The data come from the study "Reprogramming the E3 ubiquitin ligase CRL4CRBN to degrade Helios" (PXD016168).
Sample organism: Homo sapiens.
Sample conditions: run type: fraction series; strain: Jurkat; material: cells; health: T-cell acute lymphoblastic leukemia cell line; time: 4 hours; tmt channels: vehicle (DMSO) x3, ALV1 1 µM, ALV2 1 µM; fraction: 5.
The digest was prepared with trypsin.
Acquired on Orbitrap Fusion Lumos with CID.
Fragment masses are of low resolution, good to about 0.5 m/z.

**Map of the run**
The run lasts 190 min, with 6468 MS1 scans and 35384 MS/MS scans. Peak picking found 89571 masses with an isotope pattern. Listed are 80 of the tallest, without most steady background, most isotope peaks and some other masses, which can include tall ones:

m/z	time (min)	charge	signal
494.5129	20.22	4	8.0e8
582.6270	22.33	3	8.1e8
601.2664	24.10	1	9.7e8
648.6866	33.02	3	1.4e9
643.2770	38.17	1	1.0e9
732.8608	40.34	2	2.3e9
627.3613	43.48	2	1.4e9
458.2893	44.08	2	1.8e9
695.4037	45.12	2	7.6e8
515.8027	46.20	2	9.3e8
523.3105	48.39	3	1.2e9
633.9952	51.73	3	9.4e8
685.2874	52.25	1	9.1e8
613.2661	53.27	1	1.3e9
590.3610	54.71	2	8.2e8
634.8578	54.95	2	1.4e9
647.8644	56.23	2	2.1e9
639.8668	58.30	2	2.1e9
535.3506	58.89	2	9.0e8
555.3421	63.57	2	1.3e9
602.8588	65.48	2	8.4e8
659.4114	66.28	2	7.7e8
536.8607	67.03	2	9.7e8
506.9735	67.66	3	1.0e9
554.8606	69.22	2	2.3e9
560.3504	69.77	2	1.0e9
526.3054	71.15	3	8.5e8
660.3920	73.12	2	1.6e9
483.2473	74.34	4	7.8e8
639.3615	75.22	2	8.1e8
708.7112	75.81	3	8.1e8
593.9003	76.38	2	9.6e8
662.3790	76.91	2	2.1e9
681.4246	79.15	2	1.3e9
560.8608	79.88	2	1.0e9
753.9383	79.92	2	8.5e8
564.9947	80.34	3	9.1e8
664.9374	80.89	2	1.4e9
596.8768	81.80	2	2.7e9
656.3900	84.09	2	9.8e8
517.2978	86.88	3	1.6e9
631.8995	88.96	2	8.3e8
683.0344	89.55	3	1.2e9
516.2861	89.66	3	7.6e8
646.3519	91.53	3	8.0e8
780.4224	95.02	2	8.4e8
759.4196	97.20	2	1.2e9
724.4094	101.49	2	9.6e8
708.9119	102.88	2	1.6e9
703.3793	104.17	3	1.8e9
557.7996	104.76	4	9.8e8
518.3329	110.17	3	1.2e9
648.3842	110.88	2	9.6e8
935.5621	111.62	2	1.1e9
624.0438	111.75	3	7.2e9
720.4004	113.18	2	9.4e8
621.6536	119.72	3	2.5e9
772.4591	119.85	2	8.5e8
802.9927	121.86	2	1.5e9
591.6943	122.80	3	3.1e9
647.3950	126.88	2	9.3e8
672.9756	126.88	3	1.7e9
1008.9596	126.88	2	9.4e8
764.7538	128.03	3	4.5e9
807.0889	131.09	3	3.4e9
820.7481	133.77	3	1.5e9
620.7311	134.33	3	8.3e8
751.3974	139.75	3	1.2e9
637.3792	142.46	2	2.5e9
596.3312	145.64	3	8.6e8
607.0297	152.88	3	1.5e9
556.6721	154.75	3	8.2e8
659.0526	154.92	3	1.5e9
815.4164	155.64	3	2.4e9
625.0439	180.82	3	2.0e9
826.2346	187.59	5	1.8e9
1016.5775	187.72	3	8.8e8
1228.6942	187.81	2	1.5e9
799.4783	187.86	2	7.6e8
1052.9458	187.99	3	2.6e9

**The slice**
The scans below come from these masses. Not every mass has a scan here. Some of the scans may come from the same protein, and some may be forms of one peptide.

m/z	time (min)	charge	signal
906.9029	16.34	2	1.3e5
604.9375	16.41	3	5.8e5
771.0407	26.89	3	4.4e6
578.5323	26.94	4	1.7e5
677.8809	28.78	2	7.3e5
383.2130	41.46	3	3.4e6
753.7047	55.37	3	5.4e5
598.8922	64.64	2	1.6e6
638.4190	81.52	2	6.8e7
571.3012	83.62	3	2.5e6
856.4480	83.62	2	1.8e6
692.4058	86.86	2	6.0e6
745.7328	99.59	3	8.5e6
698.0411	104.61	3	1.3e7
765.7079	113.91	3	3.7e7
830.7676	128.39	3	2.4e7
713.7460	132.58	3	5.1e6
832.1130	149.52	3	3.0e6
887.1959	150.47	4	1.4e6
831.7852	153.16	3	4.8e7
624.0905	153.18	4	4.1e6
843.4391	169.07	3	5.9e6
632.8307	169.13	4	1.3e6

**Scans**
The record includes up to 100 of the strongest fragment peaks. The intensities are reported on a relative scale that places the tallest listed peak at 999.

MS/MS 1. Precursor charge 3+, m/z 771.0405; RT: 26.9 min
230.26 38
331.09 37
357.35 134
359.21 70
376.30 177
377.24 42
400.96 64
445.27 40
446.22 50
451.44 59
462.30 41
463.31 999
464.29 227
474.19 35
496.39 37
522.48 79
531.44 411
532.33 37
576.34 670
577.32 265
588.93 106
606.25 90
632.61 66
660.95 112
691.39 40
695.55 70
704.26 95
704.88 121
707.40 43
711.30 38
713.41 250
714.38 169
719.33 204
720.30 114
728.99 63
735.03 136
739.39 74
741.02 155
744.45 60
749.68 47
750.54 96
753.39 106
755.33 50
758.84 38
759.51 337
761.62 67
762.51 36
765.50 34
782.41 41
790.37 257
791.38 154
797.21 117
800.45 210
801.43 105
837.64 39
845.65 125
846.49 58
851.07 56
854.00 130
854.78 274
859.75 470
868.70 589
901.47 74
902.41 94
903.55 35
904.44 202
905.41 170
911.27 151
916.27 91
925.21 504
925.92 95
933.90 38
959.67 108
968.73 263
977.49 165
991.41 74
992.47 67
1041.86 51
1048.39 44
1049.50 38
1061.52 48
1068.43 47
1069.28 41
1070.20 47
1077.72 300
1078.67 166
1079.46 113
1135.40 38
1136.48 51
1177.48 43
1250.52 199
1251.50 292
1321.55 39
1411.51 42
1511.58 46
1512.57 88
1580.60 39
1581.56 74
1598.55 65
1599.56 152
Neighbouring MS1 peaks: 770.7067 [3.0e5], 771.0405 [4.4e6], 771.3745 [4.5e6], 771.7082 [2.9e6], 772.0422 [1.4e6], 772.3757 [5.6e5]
Proposed sequence: [TMT6plex]-ESC[Carbamidomethyl]IANSGSDC[Carbamidomethyl]TSHLSK[TMT6plex]
Est. probability: 0.99
Alternatives: nothing close
Assigned peaks: 376.30 = y1 | 463.31 = y2 | 576.34 = y3 | 713.41 = y4 | 357.35 = y4^2 | 800.45 = y5 | 901.47 = y6 | 451.44 = y6^2 | 1061.52 = y7 | 531.44 = y7^2 | 588.93 = y8^2 | 660.95 = y10^2 | 704.26 = y11^2 | 797.21 = y13^2 | 606.25 = b3 | 719.33 = b4 | 790.37 = b5 | 904.44 = b6 | 991.41 = b7 | 1048.39 = b8 | 1135.40 = b9 | 1250.52 = b10 | 1511.58 = b12 | 1598.55 = b13 | 868.70 = b14^2 | 925.21 = b15^2 | 445.27 = y2-H2O | 782.41 = y5-H2O | 1580.60 = b13-H2O | 1581.56 = b13-NH3 | 331.09 = a1 | 859.75 = b14-H2O^2 or b14-NH3^2 | 377.24 = y1 13C | 464.29 = y2 13C | 577.32 = y3 13C | 720.30 = b4 13C | 791.38 = b5 13C | 801.43 = y5 13C

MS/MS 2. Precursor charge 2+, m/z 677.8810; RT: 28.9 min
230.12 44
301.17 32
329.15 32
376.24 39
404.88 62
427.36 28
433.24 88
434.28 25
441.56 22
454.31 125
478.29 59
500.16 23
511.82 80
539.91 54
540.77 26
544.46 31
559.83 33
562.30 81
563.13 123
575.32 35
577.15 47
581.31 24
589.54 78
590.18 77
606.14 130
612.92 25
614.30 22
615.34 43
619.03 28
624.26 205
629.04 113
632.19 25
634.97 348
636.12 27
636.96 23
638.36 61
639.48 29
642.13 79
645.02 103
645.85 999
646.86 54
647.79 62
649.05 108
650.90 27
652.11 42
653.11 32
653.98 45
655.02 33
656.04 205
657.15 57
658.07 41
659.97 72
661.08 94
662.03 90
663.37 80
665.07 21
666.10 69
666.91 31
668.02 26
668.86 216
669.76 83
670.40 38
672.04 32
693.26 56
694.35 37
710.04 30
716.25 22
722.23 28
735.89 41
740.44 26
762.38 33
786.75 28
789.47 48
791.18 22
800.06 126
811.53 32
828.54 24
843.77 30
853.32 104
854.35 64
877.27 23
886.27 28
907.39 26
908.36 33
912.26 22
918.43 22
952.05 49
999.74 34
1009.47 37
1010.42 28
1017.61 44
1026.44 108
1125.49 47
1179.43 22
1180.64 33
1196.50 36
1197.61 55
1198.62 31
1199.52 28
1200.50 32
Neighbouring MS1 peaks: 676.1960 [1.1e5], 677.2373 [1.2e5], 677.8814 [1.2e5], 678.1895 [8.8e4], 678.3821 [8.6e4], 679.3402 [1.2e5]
Proposed sequence: [TMT6plex]-VNTATTTVYR
Est. probability: 0.90
Alternatives: nothing close
Assigned peaks: 740.44 = y6 | 811.53 = y7 | 1026.44 = y9 | 329.15 = b1 | 544.46 = b3 | 615.34 = b4 | 918.43 = b7 | 1017.61 = b8 | 1180.64 = b9 | 1009.47 = y9-NH3 | 301.17 = a1 | 668.86 = p-H2O^2 | 1010.42 = y9-NH3 13C

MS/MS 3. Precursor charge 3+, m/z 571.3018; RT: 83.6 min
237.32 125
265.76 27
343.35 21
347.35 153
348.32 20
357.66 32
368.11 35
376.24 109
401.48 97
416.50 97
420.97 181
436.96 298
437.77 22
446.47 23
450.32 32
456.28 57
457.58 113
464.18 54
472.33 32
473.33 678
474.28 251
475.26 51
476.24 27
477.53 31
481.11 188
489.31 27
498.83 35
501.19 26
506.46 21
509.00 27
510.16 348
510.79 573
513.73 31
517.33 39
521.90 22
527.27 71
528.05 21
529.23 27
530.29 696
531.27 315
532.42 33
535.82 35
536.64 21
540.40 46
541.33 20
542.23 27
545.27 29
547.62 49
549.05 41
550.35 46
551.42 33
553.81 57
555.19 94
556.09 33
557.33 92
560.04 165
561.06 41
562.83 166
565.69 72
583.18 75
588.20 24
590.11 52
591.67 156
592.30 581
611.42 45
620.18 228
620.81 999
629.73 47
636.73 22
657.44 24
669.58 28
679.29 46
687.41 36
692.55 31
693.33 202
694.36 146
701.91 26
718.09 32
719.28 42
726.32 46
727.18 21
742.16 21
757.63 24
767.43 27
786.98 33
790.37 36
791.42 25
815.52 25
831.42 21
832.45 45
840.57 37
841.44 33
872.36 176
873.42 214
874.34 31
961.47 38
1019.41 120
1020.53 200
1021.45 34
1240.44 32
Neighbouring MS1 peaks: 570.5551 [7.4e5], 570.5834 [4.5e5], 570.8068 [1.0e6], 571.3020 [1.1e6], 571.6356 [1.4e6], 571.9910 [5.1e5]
Proposed sequence: [TMT6plex]-MNPGDGAFYGPK[TMT6plex]
Est. probability: 0.99
Alternatives: nothing close
Assigned peaks: 376.24 = y1 | 473.33 = y2 | 237.32 = y2^2 | 530.29 = y3 | 693.33 = y4 | 347.35 = y4^2 | 420.97 = y5^2 | 542.23 = y8^2 | 401.48 = b6^2 | 872.36 = b7 | 436.96 = b7^2 | 1019.41 = b8 | 510.16 = b8^2 | 591.67 = b9^2 | 620.18 = b10^2 | 555.19 = b3-NH3 | 726.32 = b5-H2O | 474.28 = y2 13C | 531.27 = y3 13C | 556.09 = b3-NH3 13C | 727.18 = b5-H2O 13C

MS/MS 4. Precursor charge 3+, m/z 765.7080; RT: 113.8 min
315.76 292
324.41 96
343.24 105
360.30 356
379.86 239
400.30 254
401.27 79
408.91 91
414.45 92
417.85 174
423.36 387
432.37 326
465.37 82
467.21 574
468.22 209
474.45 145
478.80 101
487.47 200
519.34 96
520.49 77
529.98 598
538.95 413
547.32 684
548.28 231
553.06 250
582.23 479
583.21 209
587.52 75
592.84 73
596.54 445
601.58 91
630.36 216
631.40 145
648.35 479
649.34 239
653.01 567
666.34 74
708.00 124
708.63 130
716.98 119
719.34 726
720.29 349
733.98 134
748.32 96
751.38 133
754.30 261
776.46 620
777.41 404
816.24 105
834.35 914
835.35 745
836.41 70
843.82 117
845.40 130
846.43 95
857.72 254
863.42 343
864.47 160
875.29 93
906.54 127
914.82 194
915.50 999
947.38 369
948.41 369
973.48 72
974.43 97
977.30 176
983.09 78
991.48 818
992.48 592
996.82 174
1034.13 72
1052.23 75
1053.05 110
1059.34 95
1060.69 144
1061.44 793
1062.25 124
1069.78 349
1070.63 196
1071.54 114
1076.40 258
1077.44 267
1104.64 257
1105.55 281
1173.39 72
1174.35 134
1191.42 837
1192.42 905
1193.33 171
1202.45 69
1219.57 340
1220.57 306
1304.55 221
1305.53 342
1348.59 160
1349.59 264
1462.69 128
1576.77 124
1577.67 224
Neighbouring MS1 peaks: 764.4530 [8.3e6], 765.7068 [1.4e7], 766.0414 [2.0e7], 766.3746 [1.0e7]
Proposed sequence: [TMT6plex]-LGFTQSQIDEIDHDYER
Est. probability: 0.99
Alternatives: nothing close
Assigned peaks: 467.21 = y3 | 582.23 = y4 | 719.34 = y5 | 360.30 = y5^2 | 834.35 = y6 | 417.85 = y6^2 | 947.38 = y7 | 1076.40 = y8 | 538.95 = y8^2 | 1191.42 = y9 | 596.54 = y9^2 | 1304.55 = y10 | 653.01 = y10^2 | 716.98 = y11^2 | 948.41 = y15^2 | 343.24 = b1 | 400.30 = b2 | 547.32 = b3 | 648.35 = b4 | 776.46 = b5 | 863.42 = b6 | 991.48 = b7 | 1104.64 = b8 | 553.06 = b8^2 | 1219.57 = b9 | 1348.59 = b10 | 1576.77 = b12 | 857.72 = b13^2 | 914.82 = b14^2 | 1061.44 = b16^2 | 1173.39 = y9-H2O | 630.36 = b4-H2O | 845.40 = b6-H2O | 973.48 = b7-H2O | 519.34 = a3 | 401.27 = b2 13C | 468.22 = y3 13C | 548.28 = b3 13C | 583.21 = y4 13C | 649.34 = b4 13C | 720.29 = y5 13C | 777.41 = b5 13C | 864.47 = b6 13C | 992.48 = b7 13C | 1220.57 = b9 13C

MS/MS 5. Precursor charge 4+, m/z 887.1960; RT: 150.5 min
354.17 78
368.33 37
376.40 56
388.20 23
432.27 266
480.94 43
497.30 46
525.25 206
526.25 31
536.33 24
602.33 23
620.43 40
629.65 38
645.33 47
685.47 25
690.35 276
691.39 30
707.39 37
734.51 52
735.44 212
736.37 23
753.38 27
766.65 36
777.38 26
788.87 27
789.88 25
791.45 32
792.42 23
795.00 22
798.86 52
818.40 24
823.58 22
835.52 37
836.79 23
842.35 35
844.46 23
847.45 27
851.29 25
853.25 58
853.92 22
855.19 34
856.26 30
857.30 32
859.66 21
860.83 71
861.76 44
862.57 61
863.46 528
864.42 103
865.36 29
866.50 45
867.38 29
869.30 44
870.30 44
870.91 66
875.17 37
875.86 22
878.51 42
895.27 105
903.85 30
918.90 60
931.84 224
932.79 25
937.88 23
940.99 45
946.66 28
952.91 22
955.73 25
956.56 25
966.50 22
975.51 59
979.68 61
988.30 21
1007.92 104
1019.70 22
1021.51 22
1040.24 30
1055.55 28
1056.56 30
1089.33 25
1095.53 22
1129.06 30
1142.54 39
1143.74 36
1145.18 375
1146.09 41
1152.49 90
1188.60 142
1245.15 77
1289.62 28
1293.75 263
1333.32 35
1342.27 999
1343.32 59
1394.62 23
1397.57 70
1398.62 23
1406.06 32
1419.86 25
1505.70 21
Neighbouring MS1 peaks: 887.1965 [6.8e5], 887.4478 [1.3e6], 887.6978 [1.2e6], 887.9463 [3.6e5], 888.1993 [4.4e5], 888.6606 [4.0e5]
Proposed sequence: [TMT6plex]-TGHPLQPPLSPLELMEASEHGGC[Carbamidomethyl]STPGC[Carbamidomethyl]K[TMT6plex]
Est. probability: 0.99
Alternatives: nothing close
Assigned peaks: 536.33 = y2 | 690.35 = y4 | 791.45 = y5 | 878.51 = y6 | 1095.53 = y8 | 1152.49 = y9 | 1289.62 = y10 | 918.90 = y15^2 | 1145.18 = y19^2 | 1293.75 = y22^2 | 1342.27 = y23^2 | 895.27 = y23^3 | 1007.92 = y26^3 | 388.20 = b2 | 525.25 = b3 | 735.44 = b5 | 863.46 = b6 | 432.27 = b6^2 | 1129.06 = b19^2 | 931.84 = y24-H2O^3 | 497.30 = a3 | 1188.60 = y20^2 or b20-H2O^2 | 526.25 = b3 13C | 691.39 = y4 13C | 736.37 = b5 13C | 864.42 = b6 13C

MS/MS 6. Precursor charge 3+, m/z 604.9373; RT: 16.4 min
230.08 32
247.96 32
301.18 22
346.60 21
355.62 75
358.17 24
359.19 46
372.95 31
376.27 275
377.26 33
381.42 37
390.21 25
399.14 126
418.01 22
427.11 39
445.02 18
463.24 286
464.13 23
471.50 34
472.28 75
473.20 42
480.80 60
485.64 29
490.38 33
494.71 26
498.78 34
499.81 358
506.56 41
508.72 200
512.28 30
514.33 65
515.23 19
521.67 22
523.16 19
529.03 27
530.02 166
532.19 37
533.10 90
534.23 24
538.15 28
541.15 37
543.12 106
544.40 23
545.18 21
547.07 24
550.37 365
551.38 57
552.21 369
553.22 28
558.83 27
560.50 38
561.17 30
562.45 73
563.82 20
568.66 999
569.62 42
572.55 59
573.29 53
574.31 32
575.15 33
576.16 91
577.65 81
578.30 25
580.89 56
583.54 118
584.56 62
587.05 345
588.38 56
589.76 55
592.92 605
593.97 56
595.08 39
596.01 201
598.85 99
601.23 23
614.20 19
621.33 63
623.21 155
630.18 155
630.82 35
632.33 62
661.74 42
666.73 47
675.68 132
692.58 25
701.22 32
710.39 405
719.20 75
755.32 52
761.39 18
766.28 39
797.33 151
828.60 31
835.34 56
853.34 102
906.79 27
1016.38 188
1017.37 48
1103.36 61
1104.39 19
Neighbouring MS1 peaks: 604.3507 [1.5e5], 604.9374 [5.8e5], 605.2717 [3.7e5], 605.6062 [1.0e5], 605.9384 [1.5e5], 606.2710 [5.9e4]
Proposed sequence: [TMT6plex]-C[Carbamidomethyl]SEC[Carbamidomethyl]SYSC[Carbamidomethyl]SSK[TMT6plex]
Est. probability: 0.99
Alternatives: nothing close
Assigned peaks: 376.27 = y1 | 463.24 = y2 | 550.37 = y3 | 710.39 = y4 | 797.33 = y5 | 399.14 = y5^2 | 480.80 = y6^2 | 390.21 = b1 | 766.28 = b4 | 853.34 = b5 | 1016.38 = b6 | 508.72 = b6^2 | 1103.36 = b7 | 552.21 = b7^2 | 675.68 = b9^2 | 835.34 = b5-H2O | 499.81 = b6-H2O^2 | 543.12 = b7-H2O^2 | 623.21 = b8-H2O^2 | 578.30 = a3 | 598.85 = p-H2O^3 | 377.26 = y1 13C | 464.13 = y2 13C | 551.38 = y3 13C | 1017.37 = b6 13C | 1104.39 = b7 13C

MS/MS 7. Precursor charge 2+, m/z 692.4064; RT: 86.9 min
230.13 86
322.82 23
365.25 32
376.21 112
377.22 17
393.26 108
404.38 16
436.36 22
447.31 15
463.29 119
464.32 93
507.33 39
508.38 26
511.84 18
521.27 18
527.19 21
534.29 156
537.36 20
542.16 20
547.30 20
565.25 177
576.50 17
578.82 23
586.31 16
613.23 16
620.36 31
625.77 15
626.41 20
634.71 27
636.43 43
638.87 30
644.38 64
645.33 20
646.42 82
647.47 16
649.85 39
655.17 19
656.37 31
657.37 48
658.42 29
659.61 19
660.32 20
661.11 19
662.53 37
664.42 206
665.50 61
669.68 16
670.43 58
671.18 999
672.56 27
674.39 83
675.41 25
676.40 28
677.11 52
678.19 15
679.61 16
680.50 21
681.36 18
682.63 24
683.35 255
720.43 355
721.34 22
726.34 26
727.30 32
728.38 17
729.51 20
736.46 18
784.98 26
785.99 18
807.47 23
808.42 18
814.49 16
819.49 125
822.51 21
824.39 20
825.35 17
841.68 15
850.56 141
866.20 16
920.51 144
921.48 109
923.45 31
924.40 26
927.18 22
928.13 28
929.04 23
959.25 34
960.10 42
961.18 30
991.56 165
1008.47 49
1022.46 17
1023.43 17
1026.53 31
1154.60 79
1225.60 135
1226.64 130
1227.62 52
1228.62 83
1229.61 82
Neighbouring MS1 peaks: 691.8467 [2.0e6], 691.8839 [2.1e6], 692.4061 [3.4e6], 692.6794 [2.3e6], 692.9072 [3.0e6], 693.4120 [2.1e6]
Proposed sequence: [TMT6plex]-YATVWASK[TMT6plex]
Est. probability: 0.99
Alternatives: nothing close
Assigned peaks: 376.21 = y1 | 463.29 = y2 | 534.29 = y3 | 720.43 = y4 | 819.49 = y5 | 920.51 = y6 | 991.56 = y7 | 393.26 = b1 | 565.25 = b3 | 664.42 = b4 | 850.56 = b5 | 1008.47 = b7 | 646.42 = b4-H2O | 365.25 = a1 | 436.36 = a2 | 683.35 = p-H2O^2 | 377.22 = y1 13C | 647.47 = b4-H2O 13C | 665.50 = b4 13C | 721.34 = y4 13C

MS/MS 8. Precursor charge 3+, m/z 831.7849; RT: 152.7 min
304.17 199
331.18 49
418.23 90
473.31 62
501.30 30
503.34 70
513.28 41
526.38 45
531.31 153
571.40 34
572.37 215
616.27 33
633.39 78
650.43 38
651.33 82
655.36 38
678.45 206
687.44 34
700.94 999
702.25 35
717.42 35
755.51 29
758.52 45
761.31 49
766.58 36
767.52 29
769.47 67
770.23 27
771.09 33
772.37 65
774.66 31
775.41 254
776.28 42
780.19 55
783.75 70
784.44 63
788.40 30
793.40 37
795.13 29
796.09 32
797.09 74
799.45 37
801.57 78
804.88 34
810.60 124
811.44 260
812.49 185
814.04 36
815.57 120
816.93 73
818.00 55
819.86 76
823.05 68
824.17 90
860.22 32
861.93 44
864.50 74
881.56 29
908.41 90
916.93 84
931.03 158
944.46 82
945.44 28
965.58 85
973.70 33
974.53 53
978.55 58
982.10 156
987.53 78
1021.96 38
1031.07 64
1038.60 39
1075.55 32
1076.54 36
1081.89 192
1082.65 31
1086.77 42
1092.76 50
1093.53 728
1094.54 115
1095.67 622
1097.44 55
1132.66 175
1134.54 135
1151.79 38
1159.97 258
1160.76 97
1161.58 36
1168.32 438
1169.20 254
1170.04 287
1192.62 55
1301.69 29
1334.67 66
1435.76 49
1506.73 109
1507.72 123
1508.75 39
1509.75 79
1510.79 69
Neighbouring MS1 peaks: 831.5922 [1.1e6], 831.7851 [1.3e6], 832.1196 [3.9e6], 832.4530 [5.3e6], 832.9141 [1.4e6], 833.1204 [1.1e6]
Proposed sequence: [TMT6plex]-TSIFWNDVK[TMT6plex]DPVSIEER
Est. probability: 0.99
Alternatives: nothing close
Assigned peaks: 304.17 = y2 | 633.39 = y5 | 944.46 = y8 | 1301.69 = y9 | 651.33 = y9^2 | 700.94 = y10^2 | 758.52 = y11^2 | 815.57 = y12^2 | 908.41 = y13^2 | 982.10 = y14^2 | 1038.60 = y15^2 | 1081.89 = y16^2 | 331.18 = b1 | 418.23 = b2 | 531.31 = b3 | 678.45 = b4 | 864.50 = b5 | 978.55 = b6 | 1093.53 = b7 | 1192.62 = b8 | 775.41 = b9^2 | 881.56 = b11^2 | 931.03 = b12^2 | 974.53 = b13^2 | 1031.07 = b14^2 | 1095.67 = b15^2 | 1159.97 = b16^2 | 811.44 = y7-H2O | 513.28 = b3-H2O | 1075.55 = b7-H2O | 1076.54 = b7-NH3 | 824.17 = b10-H2O^2 | 965.58 = b13-H2O^2 | 503.34 = a3 | 945.44 = y8 13C | 1094.54 = b7 13C

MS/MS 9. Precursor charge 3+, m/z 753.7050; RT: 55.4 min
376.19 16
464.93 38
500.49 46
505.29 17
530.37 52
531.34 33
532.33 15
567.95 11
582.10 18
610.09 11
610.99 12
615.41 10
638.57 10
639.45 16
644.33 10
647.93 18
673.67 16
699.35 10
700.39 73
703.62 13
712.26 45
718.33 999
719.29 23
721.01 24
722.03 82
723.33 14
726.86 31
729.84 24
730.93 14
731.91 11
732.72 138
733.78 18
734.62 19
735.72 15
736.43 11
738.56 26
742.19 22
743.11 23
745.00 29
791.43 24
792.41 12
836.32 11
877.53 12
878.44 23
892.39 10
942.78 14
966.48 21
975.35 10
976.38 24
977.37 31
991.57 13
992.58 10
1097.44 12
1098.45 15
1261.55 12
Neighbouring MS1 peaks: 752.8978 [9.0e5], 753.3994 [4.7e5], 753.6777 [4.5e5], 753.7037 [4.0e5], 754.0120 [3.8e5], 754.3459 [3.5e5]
Proposed sequence: [TMT6plex]-ESVVFHAYGGSM[Oxidation]EDEK[TMT6plex]
Est. probability: 0.99
Alternatives: nothing close
Assigned peaks: 791.43 = b5 | 464.93 = b6^2 | 500.49 = b7^2 | 966.48 = y6-NH3 | 792.41 = b5 13C

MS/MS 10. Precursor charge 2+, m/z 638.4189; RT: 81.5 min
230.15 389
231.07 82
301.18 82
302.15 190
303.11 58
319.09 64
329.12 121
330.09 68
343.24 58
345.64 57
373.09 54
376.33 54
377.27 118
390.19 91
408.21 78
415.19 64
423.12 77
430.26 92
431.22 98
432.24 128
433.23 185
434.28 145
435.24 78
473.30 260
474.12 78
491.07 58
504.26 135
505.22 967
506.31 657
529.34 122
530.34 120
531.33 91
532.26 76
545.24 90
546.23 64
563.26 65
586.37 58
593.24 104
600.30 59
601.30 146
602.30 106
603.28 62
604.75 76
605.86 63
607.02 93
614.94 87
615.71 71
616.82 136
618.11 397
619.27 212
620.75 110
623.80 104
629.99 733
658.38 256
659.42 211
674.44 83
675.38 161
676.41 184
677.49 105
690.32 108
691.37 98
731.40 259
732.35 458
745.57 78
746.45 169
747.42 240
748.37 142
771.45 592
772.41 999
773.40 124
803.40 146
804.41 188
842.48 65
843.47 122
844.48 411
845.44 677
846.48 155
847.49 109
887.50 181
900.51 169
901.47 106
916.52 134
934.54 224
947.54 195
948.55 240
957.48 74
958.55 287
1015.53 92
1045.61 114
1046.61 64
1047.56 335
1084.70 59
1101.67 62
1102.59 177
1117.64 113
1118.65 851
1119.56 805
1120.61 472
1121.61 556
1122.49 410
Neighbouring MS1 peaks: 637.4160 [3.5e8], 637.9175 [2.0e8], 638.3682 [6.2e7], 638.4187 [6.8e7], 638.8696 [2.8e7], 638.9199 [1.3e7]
Proposed sequence: [TMT6plex]-TLTLIEK[TMT6plex]
Est. probability: 0.40
Alternatives: nothing close
Assigned peaks: 376.33 = y1 | 505.22 = y2 | 731.40 = y4 | 473.30 = y6^2 | 545.24 = b3 | 658.38 = b4 | 771.45 = b5 | 900.51 = b6 | 600.30 = y3-H2O | 601.30 = y3-NH3 | 901.47 = b6 13C

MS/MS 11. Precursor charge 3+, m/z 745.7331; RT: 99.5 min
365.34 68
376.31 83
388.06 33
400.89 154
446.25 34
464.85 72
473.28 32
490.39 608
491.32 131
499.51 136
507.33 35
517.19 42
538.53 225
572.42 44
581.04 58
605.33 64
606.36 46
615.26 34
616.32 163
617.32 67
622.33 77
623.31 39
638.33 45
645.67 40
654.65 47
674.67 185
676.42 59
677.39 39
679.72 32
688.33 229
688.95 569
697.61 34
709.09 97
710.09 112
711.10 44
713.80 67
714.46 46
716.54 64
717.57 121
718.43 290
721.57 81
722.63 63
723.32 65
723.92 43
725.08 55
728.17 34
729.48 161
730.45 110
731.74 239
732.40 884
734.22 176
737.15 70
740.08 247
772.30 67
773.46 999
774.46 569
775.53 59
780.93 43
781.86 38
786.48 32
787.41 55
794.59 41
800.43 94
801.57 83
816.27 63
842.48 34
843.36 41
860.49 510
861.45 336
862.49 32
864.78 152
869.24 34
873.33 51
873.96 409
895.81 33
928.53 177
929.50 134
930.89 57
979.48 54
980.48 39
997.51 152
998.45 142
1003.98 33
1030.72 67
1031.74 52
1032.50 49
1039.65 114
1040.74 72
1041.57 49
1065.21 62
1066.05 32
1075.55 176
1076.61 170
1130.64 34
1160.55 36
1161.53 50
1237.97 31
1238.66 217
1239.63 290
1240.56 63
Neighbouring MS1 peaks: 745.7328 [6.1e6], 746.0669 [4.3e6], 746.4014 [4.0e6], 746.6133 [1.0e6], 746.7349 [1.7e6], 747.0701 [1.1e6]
Proposed sequence: [TMT6plex]-SEAVIAQFYHSPADNK[TMT6plex]
Est. probability: 0.99
Alternatives: nothing close
Assigned peaks: 376.31 = y1 | 490.39 = y2 | 605.33 = y3 | 676.42 = y4 | 773.46 = y5 | 860.49 = y6 | 997.51 = y7 | 499.51 = y7^2 | 1160.55 = y8 | 718.43 = y10^2 | 446.25 = b2 | 517.19 = b3 | 616.32 = b4 | 729.48 = b5 | 800.43 = b6 | 400.89 = b6^2 | 928.53 = b7 | 1075.55 = b8 | 538.53 = b8^2 | 1238.66 = b9 | 688.33 = b10^2 | 731.74 = b11^2 | 842.48 = y6-H2O | 979.48 = y7-H2O | 740.08 = p-H2O^3 | 491.32 = y2 13C | 617.32 = b4 13C | 774.46 = y5 13C | 861.45 = y6 13C | 929.50 = b7 13C

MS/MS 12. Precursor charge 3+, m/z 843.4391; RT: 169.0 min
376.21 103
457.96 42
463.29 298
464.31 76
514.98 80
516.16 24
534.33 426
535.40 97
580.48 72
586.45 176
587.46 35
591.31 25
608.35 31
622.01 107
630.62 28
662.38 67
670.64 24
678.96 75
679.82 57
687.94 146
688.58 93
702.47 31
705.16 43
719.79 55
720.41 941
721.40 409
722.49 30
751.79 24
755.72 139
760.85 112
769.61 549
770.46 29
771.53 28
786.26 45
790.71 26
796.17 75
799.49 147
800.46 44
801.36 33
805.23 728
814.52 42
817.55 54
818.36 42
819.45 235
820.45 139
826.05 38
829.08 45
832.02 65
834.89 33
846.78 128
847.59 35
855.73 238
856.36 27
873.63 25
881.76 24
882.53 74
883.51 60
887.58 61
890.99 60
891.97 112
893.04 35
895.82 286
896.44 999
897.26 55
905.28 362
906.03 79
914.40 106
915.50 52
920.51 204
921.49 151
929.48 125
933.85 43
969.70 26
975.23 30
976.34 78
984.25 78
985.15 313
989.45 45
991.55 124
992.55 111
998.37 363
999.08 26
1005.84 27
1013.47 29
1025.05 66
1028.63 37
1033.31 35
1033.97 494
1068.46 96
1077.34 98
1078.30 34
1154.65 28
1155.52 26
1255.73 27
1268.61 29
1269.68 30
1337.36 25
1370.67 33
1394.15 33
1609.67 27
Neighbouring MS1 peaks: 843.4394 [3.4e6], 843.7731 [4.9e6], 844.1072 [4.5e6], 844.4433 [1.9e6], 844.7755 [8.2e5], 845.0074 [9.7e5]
Relative to scan 7, this peptide measures about 1144.50 Da heavier. Shared peaks include that scan's y1, y2, y3, y4, y5, y6 and y7.
Proposed sequence: [TMT6plex]-LFTAHN[Deamidated]NMTNYATVWASK[TMT6plex]
Est. probability: 0.90
Alternatives: [TMT6plex]-LFTAHNN[Deamidated]MTNYATVWASK[TMT6plex], probability 0.05
The fragments leave the site open.
Assigned peaks (best match): 376.21 = y1 | 463.29 = y2 | 534.33 = y3 | 720.41 = y4 | 819.45 = y5 | 920.51 = y6 | 991.55 = y7 | 1154.65 = y8 | 1268.61 = y9 | 591.31 = b3 | 662.38 = b4 | 799.49 = b5 | 914.40 = b6 | 1028.63 = b7 | 687.94 = b10^2 | 769.61 = b11^2 | 805.23 = b12^2 | 855.73 = b13^2 | 905.28 = b14^2 | 998.37 = b15^2 | 1033.97 = b16^2 | 1077.34 = b17^2 | 702.47 = y4-H2O | 622.01 = b9-H2O^2 | 760.85 = b11-NH3^2 or b11-H2O^2 | 846.78 = b13-H2O^2 or b13-NH3^2 | 1068.46 = b17-NH3^2 or b17-H2O^2 | 464.31 = y2 13C | 535.40 = y3 13C | 721.40 = y4 13C | 800.46 = b5 13C | 820.45 = y5 13C | 915.50 = b6 13C | 921.49 = y6 13C | 1155.52 = y8 13C

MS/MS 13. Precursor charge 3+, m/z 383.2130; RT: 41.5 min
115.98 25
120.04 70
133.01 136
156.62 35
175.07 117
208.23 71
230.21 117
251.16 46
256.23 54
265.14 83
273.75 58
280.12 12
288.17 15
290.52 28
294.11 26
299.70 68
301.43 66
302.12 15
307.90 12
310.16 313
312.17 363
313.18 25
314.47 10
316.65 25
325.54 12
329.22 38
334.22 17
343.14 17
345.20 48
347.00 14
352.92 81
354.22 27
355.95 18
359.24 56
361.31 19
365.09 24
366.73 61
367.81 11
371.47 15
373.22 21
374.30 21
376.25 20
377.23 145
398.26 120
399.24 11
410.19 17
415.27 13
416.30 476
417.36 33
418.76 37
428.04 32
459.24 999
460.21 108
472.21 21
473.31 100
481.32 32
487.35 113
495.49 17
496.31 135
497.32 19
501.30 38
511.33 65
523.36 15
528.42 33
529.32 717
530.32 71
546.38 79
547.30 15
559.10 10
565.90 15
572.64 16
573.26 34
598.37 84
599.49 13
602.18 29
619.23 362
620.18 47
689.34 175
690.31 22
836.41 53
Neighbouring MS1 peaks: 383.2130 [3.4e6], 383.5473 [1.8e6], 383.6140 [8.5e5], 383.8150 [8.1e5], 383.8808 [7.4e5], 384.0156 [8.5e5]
Proposed sequence: [TMT6plex]-VSLC[Carbamidomethyl]FHR
Est. probability: 0.99
Alternatives: nothing close
Assigned peaks: 175.07 = y1 | 312.17 = y2 | 459.24 = y3 | 230.21 = y3^2 | 619.23 = y4 | 310.16 = y4^2 | 366.73 = y5^2 | 329.22 = b1 | 416.30 = b2 | 529.32 = b3 | 265.14 = b3^2 | 689.34 = b4 | 345.20 = b4^2 | 836.41 = b5 | 418.76 = b5^2 | 487.35 = b6^2 | 294.11 = y2-H2O | 602.18 = y4-NH3 | 398.26 = b2-H2O | 511.33 = b3-H2O | 501.30 = a3 | 377.23 = p-H2O^3 | 120.04 = immonium F | 399.24 = b2-H2O 13C | 417.36 = b2 13C | 460.21 = y3 13C | 530.32 = b3 13C | 620.18 = y4 13C | 690.31 = b4 13C

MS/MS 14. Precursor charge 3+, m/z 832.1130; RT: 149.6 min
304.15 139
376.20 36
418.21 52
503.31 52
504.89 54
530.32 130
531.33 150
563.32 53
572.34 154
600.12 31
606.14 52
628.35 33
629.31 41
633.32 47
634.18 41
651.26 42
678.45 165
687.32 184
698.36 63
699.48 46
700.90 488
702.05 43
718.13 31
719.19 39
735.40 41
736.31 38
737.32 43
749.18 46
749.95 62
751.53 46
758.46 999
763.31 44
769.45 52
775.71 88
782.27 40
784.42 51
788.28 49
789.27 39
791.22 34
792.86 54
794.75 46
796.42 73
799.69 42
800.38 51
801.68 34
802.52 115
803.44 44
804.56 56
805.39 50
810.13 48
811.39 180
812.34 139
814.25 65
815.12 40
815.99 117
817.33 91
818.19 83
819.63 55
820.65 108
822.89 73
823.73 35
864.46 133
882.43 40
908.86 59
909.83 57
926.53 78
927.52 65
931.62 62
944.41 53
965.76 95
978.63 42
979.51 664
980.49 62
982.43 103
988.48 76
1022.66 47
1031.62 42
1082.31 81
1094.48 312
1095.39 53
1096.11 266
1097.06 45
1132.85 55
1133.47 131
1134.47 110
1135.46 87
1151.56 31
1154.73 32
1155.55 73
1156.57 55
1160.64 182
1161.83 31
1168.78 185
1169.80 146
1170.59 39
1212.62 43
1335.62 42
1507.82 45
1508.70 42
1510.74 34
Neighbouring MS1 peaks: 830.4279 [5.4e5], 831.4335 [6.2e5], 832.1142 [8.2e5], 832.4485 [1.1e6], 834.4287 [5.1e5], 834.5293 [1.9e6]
Against scan 8, the neutral mass is about 0.98 Da heavier. Shared peaks include scan 8's y2, y5, y8, y10^2, y11^2, y12^2, y14^2 and y16^2.
Proposed sequence: [TMT6plex]-TSIFWN[Deamidated]DVK[TMT6plex]DPVSIEER
Est. probability: 0.99
Alternatives: nothing close
Assigned peaks: 304.15 = y2 | 633.32 = y5 | 944.41 = y8 | 700.90 = y10^2 | 758.46 = y11^2 | 815.99 = y12^2 | 982.43 = y14^2 | 1082.31 = y16^2 | 418.21 = b2 | 531.33 = b3 | 678.45 = b4 | 864.46 = b5 | 979.51 = b6 | 1094.48 = b7 | 775.71 = b9^2 | 931.62 = b12^2 | 1031.62 = b14^2 | 1096.11 = b15^2 | 1160.64 = b16^2 | 811.39 = y7-H2O | 503.31 = a3 | 980.49 = b6 13C | 1095.39 = b7 13C

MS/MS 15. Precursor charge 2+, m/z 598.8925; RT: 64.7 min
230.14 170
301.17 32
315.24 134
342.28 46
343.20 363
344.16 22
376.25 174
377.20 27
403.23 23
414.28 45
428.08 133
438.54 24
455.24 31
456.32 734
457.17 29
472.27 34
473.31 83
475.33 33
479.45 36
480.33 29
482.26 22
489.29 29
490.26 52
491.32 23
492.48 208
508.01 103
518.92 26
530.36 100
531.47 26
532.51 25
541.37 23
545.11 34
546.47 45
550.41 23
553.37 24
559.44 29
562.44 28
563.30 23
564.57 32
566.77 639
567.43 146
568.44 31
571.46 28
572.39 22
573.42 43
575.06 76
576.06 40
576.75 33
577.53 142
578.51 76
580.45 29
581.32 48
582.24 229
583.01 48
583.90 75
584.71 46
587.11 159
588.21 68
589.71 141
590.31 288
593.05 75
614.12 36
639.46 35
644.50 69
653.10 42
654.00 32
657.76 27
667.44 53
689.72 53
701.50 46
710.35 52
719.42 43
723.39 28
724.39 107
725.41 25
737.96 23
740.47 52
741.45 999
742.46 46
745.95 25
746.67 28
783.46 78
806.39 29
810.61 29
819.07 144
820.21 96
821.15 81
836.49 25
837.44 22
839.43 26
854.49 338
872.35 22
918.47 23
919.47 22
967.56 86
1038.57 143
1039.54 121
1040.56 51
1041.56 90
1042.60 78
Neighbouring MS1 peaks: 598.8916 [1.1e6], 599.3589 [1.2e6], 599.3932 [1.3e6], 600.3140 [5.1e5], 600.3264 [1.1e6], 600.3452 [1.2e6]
Proposed sequence: [TMT6plex]-ILPNGPK[TMT6plex]
Est. probability: 0.98
Alternatives: nothing close
Assigned peaks: 376.25 = y1 | 473.31 = y2 | 530.36 = y3 | 741.45 = y5 | 854.49 = y6 | 343.20 = b1 | 456.32 = b2 | 553.37 = b3 | 667.44 = b4 | 724.39 = b5 | 455.24 = y2-H2O | 315.24 = a1 | 589.71 = p-H2O^2 | 377.20 = y1 13C | 457.17 = b2 13C | 531.47 = y3 13C | 725.41 = b5 13C | 742.46 = y5 13C

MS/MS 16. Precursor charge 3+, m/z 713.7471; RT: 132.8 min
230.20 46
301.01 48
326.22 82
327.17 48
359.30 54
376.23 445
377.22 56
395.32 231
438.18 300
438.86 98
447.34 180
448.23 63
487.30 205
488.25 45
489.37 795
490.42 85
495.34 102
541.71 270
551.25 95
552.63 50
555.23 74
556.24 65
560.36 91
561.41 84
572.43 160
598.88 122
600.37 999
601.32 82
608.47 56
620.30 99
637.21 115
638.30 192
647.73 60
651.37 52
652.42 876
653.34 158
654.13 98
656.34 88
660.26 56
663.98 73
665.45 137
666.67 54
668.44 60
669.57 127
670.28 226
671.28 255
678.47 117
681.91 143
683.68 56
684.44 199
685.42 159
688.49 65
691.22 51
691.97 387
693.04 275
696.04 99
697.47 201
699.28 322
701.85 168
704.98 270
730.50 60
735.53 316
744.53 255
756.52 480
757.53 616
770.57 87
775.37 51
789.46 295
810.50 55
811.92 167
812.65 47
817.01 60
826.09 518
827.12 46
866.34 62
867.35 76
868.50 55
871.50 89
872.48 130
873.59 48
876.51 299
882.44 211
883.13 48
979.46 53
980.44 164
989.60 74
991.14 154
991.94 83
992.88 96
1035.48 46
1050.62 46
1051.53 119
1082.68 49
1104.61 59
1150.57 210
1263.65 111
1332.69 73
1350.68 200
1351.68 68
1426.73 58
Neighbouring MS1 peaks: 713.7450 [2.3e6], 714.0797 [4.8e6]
Proposed sequence: [TMT6plex]-EQILPPQDLSHYIK[TMT6plex]
Est. probability: 0.99
Alternatives: nothing close
Assigned peaks: 376.23 = y1 | 489.37 = y2 | 652.42 = y3 | 789.46 = y4 | 395.32 = y4^2 | 876.51 = y5 | 438.86 = y5^2 | 989.60 = y6 | 495.34 = y6^2 | 1104.61 = y7 | 665.45 = y9^2 | 1426.73 = y10 | 770.57 = y11^2 | 487.30 = b2 | 600.37 = b3 | 810.50 = b5 | 1035.48 = b7 | 1150.57 = b8 | 1263.65 = b9 | 1350.68 = b10 | 744.53 = b11^2 | 826.09 = b12^2 | 882.44 = b13^2 | 656.34 = y9-H2O^2 | 704.98 = y10-H2O^2 | 1332.69 = b10-H2O | 735.53 = b11-H2O^2 | 817.01 = b12-H2O^2 | 572.43 = a3 | 377.22 = y1 13C | 488.25 = b2 13C | 490.42 = y2 13C | 601.32 = b3 13C | 653.34 = y3 13C | 1351.68 = b10 13C

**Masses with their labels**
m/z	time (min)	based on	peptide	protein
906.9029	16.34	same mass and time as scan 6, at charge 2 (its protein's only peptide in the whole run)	[TMT6plex]-C[Carbamidomethyl]SEC[Carbamidomethyl]SYSC[Carbamidomethyl]SSK[TMT6plex]	ZFP64 (or a close relative) (rests on one peptide)
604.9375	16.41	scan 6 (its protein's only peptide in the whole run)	[TMT6plex]-C[Carbamidomethyl]SEC[Carbamidomethyl]SYSC[Carbamidomethyl]SSK[TMT6plex]	ZFP64 (or a close relative) (rests on one peptide)
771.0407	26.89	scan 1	[TMT6plex]-ESC[Carbamidomethyl]IANSGSDC[Carbamidomethyl]TSHLSK[TMT6plex]	GEN1
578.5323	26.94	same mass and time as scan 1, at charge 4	[TMT6plex]-ESC[Carbamidomethyl]IANSGSDC[Carbamidomethyl]TSHLSK[TMT6plex]	GEN1
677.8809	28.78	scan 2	[TMT6plex]-VNTATTTVYR	TARS3
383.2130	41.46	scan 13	[TMT6plex]-VSLC[Carbamidomethyl]FHR	RIPK1
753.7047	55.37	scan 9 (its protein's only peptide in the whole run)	[TMT6plex]-ESVVFHAYGGSM[Oxidation]EDEK[TMT6plex]	RIOK3 (rests on one peptide)
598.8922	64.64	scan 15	[TMT6plex]-ILPNGPK[TMT6plex]	HMG20B
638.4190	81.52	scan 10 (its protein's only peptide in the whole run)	[TMT6plex]-TLTLIEK[TMT6plex] (only a guess)	SYNE1, if the peptide is right (rests on one peptide)
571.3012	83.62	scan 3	[TMT6plex]-MNPGDGAFYGPK[TMT6plex]	TARS3
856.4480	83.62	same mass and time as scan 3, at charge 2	[TMT6plex]-MNPGDGAFYGPK[TMT6plex]	TARS3
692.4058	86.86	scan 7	[TMT6plex]-YATVWASK[TMT6plex]	DHX9
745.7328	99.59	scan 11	[TMT6plex]-SEAVIAQFYHSPADNK[TMT6plex]	SORL1
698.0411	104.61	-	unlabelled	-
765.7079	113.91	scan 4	[TMT6plex]-LGFTQSQIDEIDHDYER	RIPK1
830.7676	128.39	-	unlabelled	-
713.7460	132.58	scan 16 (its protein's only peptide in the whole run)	[TMT6plex]-EQILPPQDLSHYIK[TMT6plex]	FAM111B (rests on one peptide)
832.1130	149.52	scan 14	[TMT6plex]-TSIFWN[Deamidated]DVK[TMT6plex]DPVSIEER	EIF3B
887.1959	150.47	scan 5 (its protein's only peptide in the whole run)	[TMT6plex]-TGHPLQPPLSPLELMEASEHGGC[Carbamidomethyl]STPGC[Carbamidomethyl]K[TMT6plex]	L3MBTL3 (rests on one peptide)
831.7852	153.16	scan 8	[TMT6plex]-TSIFWNDVK[TMT6plex]DPVSIEER	EIF3B
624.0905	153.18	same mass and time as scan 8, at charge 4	[TMT6plex]-TSIFWNDVK[TMT6plex]DPVSIEER	EIF3B
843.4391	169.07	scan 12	[TMT6plex]-LFTAHN[Deamidated]NMTNYATVWASK[TMT6plex] (site uncertain)	DHX9
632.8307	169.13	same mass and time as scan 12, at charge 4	[TMT6plex]-LFTAHN[Deamidated]NMTNYATVWASK[TMT6plex] (site uncertain)	DHX9

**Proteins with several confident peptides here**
- Scans 2 and 3: 2 peptides of Threonine--tRNA ligase 2, cytoplasmic (TARS3, A2RTX5). These scans cover residues 323-332 and 611-622 of its 802 residues.
- Scans 4 and 13: 2 peptides of Receptor-interacting serine/threonine-protein kinase 1 (RIPK1, Q13546). These scans cover residues 31-37 and 605-621 of its 671 residues.
- Scans 7 and 12: 2 peptides of ATP-dependent RNA helicase A (DHX9, Q08211). These scans cover residues 738-755 of its 1270 residues.